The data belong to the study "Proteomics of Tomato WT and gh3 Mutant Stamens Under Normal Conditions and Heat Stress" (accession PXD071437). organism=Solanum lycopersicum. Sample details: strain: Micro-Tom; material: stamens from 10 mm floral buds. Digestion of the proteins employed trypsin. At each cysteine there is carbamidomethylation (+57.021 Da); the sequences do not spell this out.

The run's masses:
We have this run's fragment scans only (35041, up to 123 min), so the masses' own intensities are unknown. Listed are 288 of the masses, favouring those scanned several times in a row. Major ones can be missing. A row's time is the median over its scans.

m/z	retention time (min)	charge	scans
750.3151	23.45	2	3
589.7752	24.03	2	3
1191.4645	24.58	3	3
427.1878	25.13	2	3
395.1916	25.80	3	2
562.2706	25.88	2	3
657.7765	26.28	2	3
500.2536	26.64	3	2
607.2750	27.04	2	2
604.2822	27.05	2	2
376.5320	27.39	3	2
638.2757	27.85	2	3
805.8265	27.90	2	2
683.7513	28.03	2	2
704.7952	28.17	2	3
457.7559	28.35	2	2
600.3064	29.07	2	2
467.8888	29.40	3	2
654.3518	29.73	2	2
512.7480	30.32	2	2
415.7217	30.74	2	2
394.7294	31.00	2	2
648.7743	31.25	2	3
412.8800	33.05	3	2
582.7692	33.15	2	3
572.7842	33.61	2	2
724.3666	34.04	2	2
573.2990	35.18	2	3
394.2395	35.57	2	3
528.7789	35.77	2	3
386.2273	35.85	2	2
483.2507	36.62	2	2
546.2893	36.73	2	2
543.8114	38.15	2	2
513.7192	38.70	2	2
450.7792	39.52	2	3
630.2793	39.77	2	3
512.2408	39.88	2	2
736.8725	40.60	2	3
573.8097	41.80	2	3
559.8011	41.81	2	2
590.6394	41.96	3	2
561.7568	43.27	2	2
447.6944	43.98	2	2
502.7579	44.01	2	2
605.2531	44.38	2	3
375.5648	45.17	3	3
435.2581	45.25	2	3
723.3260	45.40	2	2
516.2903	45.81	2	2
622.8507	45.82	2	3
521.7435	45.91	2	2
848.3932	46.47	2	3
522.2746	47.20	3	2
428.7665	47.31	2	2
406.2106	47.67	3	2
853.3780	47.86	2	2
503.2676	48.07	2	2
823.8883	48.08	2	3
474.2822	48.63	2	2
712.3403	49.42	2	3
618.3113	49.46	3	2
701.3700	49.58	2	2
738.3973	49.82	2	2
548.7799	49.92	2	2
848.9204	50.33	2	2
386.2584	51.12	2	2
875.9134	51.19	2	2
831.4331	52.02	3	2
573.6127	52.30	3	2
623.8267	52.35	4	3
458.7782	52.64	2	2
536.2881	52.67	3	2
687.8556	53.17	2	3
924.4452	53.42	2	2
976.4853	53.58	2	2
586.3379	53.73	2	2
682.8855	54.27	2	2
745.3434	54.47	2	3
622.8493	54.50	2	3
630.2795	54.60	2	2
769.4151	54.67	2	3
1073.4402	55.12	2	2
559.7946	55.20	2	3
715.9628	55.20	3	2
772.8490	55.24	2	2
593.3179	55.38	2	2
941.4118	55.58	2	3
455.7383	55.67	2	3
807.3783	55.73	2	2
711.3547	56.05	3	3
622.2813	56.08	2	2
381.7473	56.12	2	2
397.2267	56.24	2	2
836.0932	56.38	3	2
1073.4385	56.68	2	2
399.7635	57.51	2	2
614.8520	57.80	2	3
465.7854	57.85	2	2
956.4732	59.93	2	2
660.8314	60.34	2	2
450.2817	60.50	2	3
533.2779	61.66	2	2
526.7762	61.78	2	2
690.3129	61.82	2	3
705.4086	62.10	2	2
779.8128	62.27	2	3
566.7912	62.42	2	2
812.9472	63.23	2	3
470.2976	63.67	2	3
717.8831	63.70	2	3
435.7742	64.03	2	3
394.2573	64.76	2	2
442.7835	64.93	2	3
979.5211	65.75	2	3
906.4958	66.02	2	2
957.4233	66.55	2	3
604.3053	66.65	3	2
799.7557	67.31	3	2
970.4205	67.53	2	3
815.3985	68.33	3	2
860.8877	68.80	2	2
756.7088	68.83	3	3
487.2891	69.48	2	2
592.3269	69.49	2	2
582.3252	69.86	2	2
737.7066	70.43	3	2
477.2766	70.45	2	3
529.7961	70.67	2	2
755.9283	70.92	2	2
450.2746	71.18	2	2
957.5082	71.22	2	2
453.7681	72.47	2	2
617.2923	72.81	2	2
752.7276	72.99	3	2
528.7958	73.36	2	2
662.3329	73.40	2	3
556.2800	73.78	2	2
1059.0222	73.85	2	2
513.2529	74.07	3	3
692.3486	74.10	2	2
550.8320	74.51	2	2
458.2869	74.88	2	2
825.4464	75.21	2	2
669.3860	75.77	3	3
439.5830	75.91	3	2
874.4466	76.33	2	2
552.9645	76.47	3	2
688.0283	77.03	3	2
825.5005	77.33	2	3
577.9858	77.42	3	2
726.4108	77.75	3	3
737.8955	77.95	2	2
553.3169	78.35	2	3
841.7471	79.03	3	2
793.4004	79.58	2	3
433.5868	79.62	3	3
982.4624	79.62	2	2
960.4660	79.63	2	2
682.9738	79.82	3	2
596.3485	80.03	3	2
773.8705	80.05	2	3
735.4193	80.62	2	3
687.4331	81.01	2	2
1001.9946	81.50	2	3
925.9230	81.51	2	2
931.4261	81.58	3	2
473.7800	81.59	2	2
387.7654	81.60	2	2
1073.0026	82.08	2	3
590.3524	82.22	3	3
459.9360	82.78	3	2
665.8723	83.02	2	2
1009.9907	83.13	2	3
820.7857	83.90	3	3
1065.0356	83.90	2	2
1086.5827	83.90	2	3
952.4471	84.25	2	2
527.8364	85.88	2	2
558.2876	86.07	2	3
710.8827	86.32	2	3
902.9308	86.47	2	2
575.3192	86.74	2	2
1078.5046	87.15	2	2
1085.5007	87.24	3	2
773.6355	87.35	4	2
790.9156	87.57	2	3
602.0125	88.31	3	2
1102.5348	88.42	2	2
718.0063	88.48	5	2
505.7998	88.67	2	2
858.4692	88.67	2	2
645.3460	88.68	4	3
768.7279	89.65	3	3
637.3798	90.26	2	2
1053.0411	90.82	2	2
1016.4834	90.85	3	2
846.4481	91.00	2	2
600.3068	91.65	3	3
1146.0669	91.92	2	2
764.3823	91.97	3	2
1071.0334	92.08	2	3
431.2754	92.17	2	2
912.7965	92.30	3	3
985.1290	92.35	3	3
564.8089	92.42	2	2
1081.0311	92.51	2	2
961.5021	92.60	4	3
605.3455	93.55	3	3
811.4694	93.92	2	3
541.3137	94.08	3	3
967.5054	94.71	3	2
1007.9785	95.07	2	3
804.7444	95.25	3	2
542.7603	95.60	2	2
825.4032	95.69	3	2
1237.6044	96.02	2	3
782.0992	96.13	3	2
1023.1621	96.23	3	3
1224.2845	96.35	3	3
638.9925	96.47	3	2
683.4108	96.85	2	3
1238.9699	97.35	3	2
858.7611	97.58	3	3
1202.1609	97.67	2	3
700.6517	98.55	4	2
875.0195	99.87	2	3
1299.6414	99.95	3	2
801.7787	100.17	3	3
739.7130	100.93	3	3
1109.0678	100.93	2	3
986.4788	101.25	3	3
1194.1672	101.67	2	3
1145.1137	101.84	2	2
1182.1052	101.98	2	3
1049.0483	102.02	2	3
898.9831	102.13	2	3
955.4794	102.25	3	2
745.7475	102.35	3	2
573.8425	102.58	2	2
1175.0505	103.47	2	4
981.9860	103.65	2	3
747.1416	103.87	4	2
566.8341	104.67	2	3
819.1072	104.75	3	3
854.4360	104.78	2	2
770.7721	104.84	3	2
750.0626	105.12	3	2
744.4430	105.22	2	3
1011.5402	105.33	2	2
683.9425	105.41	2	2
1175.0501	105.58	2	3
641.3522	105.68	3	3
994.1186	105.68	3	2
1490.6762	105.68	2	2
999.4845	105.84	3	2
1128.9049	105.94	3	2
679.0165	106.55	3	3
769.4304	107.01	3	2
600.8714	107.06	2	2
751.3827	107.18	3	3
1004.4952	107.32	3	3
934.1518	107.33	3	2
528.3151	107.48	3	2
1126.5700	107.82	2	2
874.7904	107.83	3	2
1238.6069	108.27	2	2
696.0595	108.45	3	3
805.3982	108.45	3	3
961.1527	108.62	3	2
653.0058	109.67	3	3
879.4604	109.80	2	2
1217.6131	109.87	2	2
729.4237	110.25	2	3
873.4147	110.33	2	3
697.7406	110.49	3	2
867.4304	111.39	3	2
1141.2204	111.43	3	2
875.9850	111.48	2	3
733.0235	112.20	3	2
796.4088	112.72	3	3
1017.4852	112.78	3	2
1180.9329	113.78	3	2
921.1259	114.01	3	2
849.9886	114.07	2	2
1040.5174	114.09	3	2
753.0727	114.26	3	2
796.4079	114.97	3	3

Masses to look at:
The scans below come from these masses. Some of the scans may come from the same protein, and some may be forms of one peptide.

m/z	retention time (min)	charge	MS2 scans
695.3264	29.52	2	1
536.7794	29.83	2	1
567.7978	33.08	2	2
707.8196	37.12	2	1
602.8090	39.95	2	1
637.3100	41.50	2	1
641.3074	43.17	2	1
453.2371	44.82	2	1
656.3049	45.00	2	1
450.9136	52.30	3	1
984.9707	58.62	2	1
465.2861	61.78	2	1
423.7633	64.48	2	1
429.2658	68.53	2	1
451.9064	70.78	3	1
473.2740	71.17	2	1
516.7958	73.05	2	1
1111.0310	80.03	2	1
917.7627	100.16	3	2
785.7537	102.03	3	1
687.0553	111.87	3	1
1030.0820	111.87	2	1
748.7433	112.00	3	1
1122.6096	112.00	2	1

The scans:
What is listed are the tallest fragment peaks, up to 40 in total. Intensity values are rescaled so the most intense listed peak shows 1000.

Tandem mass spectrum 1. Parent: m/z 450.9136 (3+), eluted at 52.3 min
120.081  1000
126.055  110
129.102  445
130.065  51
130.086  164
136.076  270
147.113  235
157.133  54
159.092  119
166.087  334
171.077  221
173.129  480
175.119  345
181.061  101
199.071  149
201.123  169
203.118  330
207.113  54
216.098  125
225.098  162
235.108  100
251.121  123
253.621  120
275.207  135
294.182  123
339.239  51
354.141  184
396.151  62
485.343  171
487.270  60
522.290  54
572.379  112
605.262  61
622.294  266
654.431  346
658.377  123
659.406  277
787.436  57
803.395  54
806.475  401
Hits:
1) ESGASIFSSPIKK | 0.99
Annotation: {"Imm-F": 120.081, "y1-H2O": 129.102, "y1-NH3": 130.086, "y1": 147.113, "b2-H2O": 199.071, "internal-SGA": 216.098, "y2": 275.207, "internal-PIK": 339.239, "y4": 485.343, "y5": 572.379, "y6": 659.406, "y7": 806.475}

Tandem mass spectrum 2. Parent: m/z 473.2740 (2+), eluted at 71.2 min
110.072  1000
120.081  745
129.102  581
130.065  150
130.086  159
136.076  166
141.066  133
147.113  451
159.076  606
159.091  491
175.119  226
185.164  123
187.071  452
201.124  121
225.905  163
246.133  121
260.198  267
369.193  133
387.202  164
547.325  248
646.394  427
Hits:
1) DAIVTWIK | 0.95
Annotation: {"y1-H2O": 129.102, "y1-NH3": 130.086, "y1": 147.113, "a2": 159.076, "Imm-W": 159.091, "b2": 187.071, "internal-VT": 201.124, "y2": 260.198, "internal-VTW-H2O": 369.193, "internal-VTW": 387.202, "y4": 547.325, "y5": 646.394}

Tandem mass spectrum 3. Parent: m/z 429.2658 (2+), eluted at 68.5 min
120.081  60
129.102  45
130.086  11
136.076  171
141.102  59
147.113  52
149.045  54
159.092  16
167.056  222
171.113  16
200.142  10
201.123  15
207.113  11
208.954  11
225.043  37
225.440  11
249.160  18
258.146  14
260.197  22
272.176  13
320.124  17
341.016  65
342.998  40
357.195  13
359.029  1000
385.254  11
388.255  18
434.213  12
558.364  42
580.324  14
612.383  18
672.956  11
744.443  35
Hits:
1) IWGILQK | 0.80
Annotation: {"y1-H2O": 129.102, "y1-NH3": 130.086, "y1": 147.113, "Imm-W": 159.092, "y2-NH3": 258.146, "a2": 272.176, "b3": 357.195, "y3": 388.255, "y5": 558.364, "y6": 744.443}

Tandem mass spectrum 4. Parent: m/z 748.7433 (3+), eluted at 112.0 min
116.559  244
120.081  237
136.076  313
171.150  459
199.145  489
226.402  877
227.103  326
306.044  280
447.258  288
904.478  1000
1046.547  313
Hits:
1) VVLGFLESLVGPETDQLAAASK | 0.60
Annotation: {"Imm-F": 120.081, "a2": 171.150, "b2": 199.145, "internal-PE": 227.103, "y5": 447.258, "y9": 904.478}

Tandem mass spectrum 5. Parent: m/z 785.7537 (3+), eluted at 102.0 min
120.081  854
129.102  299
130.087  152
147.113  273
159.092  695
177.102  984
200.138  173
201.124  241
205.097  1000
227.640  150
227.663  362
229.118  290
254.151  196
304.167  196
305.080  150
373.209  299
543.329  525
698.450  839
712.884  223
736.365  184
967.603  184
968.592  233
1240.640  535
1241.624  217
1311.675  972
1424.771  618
Hits:
1) GFVEGGIASIIAGCSTHPLDLIK | 0.90
Annotation: {"Imm-F": 120.081, "y1-H2O": 129.102, "y1-NH3": 130.087, "y1": 147.113, "a2": 177.102, "internal-SI": 201.124, "b2": 205.097, "internal-VE": 229.118, "b3": 304.167, "y6": 698.450, "y13 2+": 712.884, "y11": 1240.640, "y12": 1311.675, "y13": 1424.771}

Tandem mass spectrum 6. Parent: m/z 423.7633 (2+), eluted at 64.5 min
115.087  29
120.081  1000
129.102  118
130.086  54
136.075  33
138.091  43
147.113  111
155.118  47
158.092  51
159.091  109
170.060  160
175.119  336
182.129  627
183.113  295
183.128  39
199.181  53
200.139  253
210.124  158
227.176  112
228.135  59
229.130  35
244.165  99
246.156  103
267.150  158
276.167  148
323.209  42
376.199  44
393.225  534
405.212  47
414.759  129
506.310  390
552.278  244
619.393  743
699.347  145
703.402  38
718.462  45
Hits:
1) QVLLFAR | 0.98
Annotation: {"Imm-F": 120.081, "y1-NH3": 158.092, "y1": 175.119, "internal-LL-CO": 199.181, "a2": 200.139, "b2-H2O": 210.124, "internal-LL": 227.176, "b2": 228.135, "y2-NH3": 229.130, "y2": 246.156, "b3-H2O": 323.209, "y3-NH3": 376.199, "y3": 393.225, "parent-H2O 2+": 414.759, "y4": 506.310, "y5": 619.393, "y6": 718.462}

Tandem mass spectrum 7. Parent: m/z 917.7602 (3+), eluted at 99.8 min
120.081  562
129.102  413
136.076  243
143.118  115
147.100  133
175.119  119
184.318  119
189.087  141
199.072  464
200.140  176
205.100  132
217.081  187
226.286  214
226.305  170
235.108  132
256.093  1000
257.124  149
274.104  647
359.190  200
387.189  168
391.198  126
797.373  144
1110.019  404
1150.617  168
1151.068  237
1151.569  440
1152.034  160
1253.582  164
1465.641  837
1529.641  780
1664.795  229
Hits: no peptide assigned

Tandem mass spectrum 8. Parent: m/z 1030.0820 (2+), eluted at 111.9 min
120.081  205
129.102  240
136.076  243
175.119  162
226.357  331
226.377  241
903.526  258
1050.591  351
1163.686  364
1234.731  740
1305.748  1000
Hits:
1) IVQQEGVAALFSGISATVLR | 0.90
Annotation: {"Imm-F": 120.081, "y1": 175.119, "y9": 903.526, "y10": 1050.591, "y11": 1163.686, "y12": 1234.731, "y13": 1305.748}

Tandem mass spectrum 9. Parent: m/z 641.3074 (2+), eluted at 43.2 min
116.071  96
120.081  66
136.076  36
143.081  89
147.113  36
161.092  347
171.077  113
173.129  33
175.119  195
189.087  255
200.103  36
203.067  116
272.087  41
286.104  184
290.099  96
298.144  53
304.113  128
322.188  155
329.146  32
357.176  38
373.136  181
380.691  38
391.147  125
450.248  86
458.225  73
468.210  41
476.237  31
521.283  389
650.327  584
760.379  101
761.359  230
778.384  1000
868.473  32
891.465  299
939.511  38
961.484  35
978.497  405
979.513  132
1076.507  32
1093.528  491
Hits:
1) TSDSLQEAQFR | 0.99
Annotation: {"Imm-F": 120.081, "a2": 161.092, "b2-H2O": 171.077, "y1": 175.119, "b2": 189.087, "internal-AQ": 200.103, "internal-SD": 203.067, "internal-SDS-H2O": 272.087, "b3-H2O": 286.104, "internal-SDS": 290.099, "b3": 304.113, "y2": 322.188, "internal-QEA": 329.146, "b4-H2O": 373.136, "y6-H2O 2+": 380.691, "b4": 391.147, "y3": 450.248, "internal-SLQE": 458.225, "y4": 521.283, "y5": 650.327, "y6-H2O": 760.379, "y6-NH3": 761.359, "y6": 778.384, "y7": 891.465, "y8": 978.497, "y9-NH3": 1076.507, "y9": 1093.528}

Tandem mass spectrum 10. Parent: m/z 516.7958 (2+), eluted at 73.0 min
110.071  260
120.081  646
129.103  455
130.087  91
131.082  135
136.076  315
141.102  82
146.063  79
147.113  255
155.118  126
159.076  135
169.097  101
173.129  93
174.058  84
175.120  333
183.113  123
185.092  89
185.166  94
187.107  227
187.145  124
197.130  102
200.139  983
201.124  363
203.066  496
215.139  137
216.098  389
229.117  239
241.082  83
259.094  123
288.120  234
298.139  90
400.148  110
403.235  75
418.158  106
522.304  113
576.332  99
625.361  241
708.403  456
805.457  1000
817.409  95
Hits:
1) NIPSVSLFR | 0.65
Annotation: {"Imm-F": 120.081, "y1": 175.120, "a2": 200.139, "y7 2+": 403.235, "y4": 522.304, "y6": 708.403, "y7": 805.457}

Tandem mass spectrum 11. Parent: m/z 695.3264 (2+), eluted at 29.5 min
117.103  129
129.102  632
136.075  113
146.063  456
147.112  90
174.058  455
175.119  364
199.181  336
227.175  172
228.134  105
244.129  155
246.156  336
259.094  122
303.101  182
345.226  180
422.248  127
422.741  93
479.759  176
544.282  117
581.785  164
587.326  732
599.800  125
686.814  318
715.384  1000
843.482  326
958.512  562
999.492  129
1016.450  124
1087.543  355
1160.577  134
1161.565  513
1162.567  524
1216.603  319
Hits:
1) (+42.01)-MEEDKQNQVAR | 0.99
Annotation: {"a1": 146.063, "b1": 174.058, "y1": 175.119, "internal-QV": 228.134, "internal-DK": 244.129, "y2": 246.156, "internal-EE": 259.094, "b2": 303.101, "y3": 345.226, "y7 2+": 422.248, "y8 2+": 479.759, "y9 2+": 544.282, "y5": 587.326, "y10-H2O 2+": 599.800, "parent-NH3 2+": 686.814, "y6": 715.384, "y7": 843.482, "y8": 958.512, "y9": 1087.543, "y10": 1216.603}

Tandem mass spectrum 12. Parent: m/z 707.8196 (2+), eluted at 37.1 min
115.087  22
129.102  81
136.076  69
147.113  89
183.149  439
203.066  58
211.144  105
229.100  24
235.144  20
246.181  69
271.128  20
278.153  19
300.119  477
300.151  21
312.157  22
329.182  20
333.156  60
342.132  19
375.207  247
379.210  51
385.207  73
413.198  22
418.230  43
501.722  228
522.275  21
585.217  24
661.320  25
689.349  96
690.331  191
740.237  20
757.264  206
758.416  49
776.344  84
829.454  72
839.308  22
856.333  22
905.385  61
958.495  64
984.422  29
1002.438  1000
Hits:
1) SDPIPEDNEGDVK | 0.99
Annotation: {"y1-H2O": 129.102, "y1": 147.113, "internal-PI-CO": 183.149, "b2": 203.066, "internal-PI": 211.144, "y2": 246.181, "b3": 300.119, "internal-PED": 342.132, "y4": 418.230, "y9 2+": 501.722, "internal-PEDNE": 585.217, "y6": 661.320, "y7": 776.344, "y8": 905.385, "y9-H2O": 984.422, "y9": 1002.438}

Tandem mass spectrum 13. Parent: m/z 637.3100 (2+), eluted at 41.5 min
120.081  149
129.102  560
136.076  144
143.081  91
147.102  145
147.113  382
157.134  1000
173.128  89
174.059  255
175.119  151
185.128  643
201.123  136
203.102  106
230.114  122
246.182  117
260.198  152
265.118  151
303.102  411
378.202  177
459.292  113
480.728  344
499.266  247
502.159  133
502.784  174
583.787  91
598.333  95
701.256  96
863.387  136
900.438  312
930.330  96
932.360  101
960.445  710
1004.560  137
Hits:
1) ALEPDCEAQLK | 0.99
Annotation: {"y1-H2O": 129.102, "y1": 147.113, "a2": 157.134, "b2": 185.128, "y2": 260.198, "y4": 459.292, "y8 2+": 480.728, "internal-EPDC": 502.159, "internal-PDCEAQ": 701.256, "y7": 863.387, "y8": 960.445}

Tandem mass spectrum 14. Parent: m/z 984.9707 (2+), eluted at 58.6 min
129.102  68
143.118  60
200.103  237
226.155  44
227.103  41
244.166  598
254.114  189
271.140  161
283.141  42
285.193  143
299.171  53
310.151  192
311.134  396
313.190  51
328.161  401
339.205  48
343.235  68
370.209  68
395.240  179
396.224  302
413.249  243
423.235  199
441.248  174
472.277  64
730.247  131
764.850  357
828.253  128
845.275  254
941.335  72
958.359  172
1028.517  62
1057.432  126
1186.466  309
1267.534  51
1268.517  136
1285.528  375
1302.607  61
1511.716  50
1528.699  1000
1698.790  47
Hits:
1) QAAGIPENCNDDIVEVPK | 0.99
Annotation: {"y1-H2O": 129.102, "b2": 200.103, "y2-H2O": 226.155, "internal-PE": 227.103, "y2": 244.166, "b3-NH3": 254.114, "b3": 271.140, "b4-H2O": 310.151, "b4-NH3": 311.134, "internal-AAGI": 313.190, "b4": 328.161, "internal-AGIP": 339.205, "y3": 343.235, "a5": 413.249, "b5-H2O": 423.235, "b5": 441.248, "y4": 472.277, "internal-PENCND": 730.247, "y13 2+": 764.850, "y9": 1028.517, "b12": 1285.528, "y11": 1302.607, "y13": 1528.699, "y15": 1698.790}

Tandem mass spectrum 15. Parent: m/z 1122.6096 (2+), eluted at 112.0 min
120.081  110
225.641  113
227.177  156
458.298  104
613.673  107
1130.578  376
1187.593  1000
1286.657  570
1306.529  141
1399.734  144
Hits:
1) VVLGFLESLVGPETDQLAAASK | 0.60
Annotation: {"Imm-F": 120.081, "y11": 1130.578, "y12": 1187.593, "y13": 1286.657, "y14": 1399.734}

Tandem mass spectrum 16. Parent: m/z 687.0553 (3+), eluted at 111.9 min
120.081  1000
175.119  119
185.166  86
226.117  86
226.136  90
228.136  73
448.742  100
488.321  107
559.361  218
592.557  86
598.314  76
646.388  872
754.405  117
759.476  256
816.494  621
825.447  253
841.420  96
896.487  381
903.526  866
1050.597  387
Same neutral mass as scan 8, at another charge and at about the same time. The peaks in common include that scan's y1, y9 and y10.
Hits:
1) IVQQEGVAALFSGISATVLR | 0.99
Annotation: {"Imm-F": 120.081, "y1": 175.119, "a2": 185.166, "internal-VQ": 228.136, "y4": 488.321, "y5": 559.361, "b5": 598.314, "y6": 646.388, "b7": 754.405, "y7": 759.476, "y8": 816.494, "b8": 825.447, "b9": 896.487, "y9": 903.526, "y10": 1050.597}

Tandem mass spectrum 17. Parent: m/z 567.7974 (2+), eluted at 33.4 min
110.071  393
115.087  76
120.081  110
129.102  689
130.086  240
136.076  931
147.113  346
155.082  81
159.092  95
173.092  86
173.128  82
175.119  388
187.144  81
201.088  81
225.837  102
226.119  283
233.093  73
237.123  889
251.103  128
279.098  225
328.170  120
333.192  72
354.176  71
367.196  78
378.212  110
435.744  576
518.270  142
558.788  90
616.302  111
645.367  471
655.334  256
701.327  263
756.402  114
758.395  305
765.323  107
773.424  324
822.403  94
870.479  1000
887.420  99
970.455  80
Hits: none found

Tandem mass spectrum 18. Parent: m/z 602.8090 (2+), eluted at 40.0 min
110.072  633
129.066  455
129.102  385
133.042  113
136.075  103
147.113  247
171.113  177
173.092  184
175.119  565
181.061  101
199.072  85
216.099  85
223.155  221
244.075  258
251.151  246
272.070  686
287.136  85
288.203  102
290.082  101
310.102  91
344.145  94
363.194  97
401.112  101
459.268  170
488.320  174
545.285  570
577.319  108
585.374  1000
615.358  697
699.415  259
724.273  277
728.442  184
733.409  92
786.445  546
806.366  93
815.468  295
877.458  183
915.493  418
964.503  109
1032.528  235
Hits:
1) ATGCSIGVAVNR | 0.99
Annotation: {"Imm-C(cam)": 133.042, "b2": 173.092, "y1": 175.119, "y4": 459.268, "y6": 615.358, "y7": 728.442, "y8": 815.468, "y10": 1032.528}
Likely co-fragmented peptide: ECESNPSILR (2+, m/z 602.79): y2 288.203, b2 290.082, y4 488.320, y5 585.374, y6 699.415, y7 786.445, y8 915.493

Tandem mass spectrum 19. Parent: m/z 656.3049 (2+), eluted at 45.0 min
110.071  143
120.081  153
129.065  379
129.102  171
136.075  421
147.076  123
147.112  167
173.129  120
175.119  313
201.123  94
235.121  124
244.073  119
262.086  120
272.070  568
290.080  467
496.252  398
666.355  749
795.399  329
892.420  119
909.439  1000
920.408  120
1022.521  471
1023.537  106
Hits:
1) ECINEGLGYTR | 0.99
Annotation: {"Imm-Y": 136.075, "y1": 175.119, "a2": 262.086, "b2-H2O": 272.070, "b2": 290.080, "y4": 496.252, "y6": 666.355, "y7": 795.399, "y8-NH3": 892.420, "y8": 909.439, "y9": 1022.521}

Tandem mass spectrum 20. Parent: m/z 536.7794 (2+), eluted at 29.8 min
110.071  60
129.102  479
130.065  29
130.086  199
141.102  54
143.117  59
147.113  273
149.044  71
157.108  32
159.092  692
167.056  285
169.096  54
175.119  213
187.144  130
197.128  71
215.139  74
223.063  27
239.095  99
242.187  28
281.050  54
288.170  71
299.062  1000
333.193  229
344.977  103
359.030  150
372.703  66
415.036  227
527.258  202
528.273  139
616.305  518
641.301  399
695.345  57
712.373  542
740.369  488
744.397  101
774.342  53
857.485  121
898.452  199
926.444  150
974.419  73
Hits:
1) RPTGDNVWK | 0.99
Annotation: {"y1-H2O": 129.102, "y1-NH3": 130.086, "y1": 147.113, "Imm-W": 159.092, "y2": 333.193, "b5": 527.258, "b6": 641.301, "a7": 712.373, "b7": 740.369, "a8": 898.452, "b8": 926.444}

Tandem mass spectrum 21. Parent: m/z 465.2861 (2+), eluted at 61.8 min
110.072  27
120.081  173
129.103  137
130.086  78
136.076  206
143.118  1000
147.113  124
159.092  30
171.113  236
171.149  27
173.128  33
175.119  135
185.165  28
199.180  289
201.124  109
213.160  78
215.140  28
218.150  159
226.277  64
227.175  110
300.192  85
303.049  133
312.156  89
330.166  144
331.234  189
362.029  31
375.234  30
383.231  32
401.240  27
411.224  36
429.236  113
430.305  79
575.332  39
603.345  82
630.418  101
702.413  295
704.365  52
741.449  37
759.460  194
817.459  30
Hits:
1) GIESLVIAK | 0.99
Annotation: {"y1-H2O": 129.103, "y1-NH3": 130.086, "a2": 143.118, "y1": 147.113, "b2": 171.113, "internal-LV-CO": 185.165, "y2-NH3": 201.124, "internal-LV": 213.160, "y2": 218.150, "internal-SLV": 300.192, "internal-IES-H2O": 312.156, "internal-IES": 330.166, "y3": 331.234, "internal-ESLV": 429.236, "y4": 430.305, "y6": 630.418, "y7-H2O": 741.449, "y7": 759.460}

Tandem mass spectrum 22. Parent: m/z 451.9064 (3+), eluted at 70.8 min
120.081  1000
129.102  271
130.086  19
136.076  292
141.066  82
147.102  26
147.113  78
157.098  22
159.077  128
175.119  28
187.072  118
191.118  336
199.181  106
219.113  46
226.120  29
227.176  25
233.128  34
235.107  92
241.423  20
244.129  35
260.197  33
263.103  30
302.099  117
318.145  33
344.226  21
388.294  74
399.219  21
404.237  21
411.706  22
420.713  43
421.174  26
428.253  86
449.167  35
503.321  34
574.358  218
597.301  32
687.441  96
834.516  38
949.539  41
Hits:
1) AFGEDFLADKLK | 0.99
Annotation: {"Imm-F": 120.081, "y1-H2O": 129.102, "y1-NH3": 130.086, "y1": 147.113, "internal-GE-CO": 159.077, "internal-GE": 187.072, "a2": 191.118, "b2": 219.113, "internal-DF-CO": 235.107, "internal-DK": 244.129, "y2": 260.197, "internal-DF": 263.103, "internal-GED": 302.099, "y6 2+": 344.226, "y3": 388.294, "internal-LADK": 428.253, "internal-FGED": 449.167, "y4": 503.321, "y5": 574.358, "y6": 687.441, "y7": 834.516, "y8": 949.539}

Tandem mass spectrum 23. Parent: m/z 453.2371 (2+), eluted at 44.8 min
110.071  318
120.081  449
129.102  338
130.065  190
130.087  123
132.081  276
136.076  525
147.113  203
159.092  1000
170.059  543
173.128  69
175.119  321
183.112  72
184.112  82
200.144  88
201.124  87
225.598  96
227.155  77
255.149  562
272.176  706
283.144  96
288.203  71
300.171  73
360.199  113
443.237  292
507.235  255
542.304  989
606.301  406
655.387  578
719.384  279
Hits:
1) WLVM(+15.99)QGR | 0.99
Annotation: {"Imm-W": 159.092, "y1": 175.119, "a2": 272.176, "b2": 300.171, "y3": 360.199, "y4-CH4SO": 443.237, "y4": 507.235, "y5-CH4SO": 542.304, "y5": 606.301, "y6-CH4SO": 655.387, "y6": 719.384}

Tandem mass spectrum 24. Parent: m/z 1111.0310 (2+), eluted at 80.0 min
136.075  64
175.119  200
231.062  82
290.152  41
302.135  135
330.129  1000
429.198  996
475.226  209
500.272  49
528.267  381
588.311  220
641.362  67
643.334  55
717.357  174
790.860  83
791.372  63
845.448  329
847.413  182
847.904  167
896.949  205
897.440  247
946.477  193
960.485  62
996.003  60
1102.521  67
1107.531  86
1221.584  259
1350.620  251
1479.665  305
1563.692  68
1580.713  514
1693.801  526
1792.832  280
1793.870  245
Hits: unidentified

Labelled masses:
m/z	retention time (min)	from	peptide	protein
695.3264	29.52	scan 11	(+42.01)-MEEDKQNQVAR	PMT4
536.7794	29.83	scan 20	RPTGDNVWK	PMT4
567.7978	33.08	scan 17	not assigned	-
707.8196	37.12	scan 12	SDPIPEDNEGDVK	Protein disulfide-isomerase (A0A3Q7IZQ5)
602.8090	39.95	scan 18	ATGCSIGVAVNR	PMT4
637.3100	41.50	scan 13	ALEPDCEAQLK	DNA polymerase V (A0A3Q7ESX8)
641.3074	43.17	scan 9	TSDSLQEAQFR	PMT4
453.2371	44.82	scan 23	WLVM(+15.99)QGR	PMT4
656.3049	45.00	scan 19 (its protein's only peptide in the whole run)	ECINEGLGYTR	Anti-PCD protein (K4C3P4) (rests on one peptide)
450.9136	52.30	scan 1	ESGASIFSSPIKK	Protein disulfide-isomerase (A0A3Q7IZQ5)
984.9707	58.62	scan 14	QAAGIPENCNDDIVEVPK	PMT4
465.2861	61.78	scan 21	GIESLVIAK	Protein disulfide-isomerase (A0A3Q7IZQ5)
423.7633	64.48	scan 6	QVLLFAR	Protein disulfide-isomerase (A0A3Q7IZQ5)
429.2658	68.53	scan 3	IWGILQK (uncertain)	DNA polymerase V (A0A3Q7ESX8), if the peptide is right
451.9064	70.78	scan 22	AFGEDFLADKLK	Protein disulfide-isomerase (A0A3Q7IZQ5)
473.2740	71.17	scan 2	DAIVTWIK	Protein disulfide-isomerase (A0A3Q7IZQ5)
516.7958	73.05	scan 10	NIPSVSLFR (uncertain)	DNA polymerase V (A0A3Q7ESX8), if the peptide is right
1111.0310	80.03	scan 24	not assigned	-
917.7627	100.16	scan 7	not assigned	-
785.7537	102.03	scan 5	GFVEGGIASIIAGCSTHPLDLIK	Uncharacterized protein (A0A3Q7GIR8)
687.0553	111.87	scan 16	IVQQEGVAALFSGISATVLR	Uncharacterized protein (A0A3Q7GIR8)
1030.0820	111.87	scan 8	IVQQEGVAALFSGISATVLR	Uncharacterized protein (A0A3Q7GIR8)
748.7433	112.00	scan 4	VVLGFLESLVGPETDQLAAASK (uncertain)	Protein disulfide-isomerase (A0A3Q7IZQ5), if the peptide is right
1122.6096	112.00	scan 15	VVLGFLESLVGPETDQLAAASK (uncertain)	Protein disulfide-isomerase (A0A3Q7IZQ5), if the peptide is right

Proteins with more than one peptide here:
- Scans 1, 2, 6, 12, 21 and 22: 6 peptides of Protein disulfide-isomerase (LOC101257830, A0A3Q7IZQ5). These scans cover residues 192-199, 316-335, 411-422, 427-439 and 485-493 of its 580 residues. Scans 4 and 15 may belong here too.
- Scans 5, 8 and 16: 2 peptides of Uncharacterized protein (A0A3Q7GIR8). These scans cover residues 5-27 and 80-99 of its 339 residues.
- Scans 9, 11, 14, 18, 20 and 23: 6 peptides of Polyol transporter 5-like (PMT4, K4B3F9). These scans cover residues 1-11, 212-218, 229-239, 245-271 and 421-432 of its 541 residues.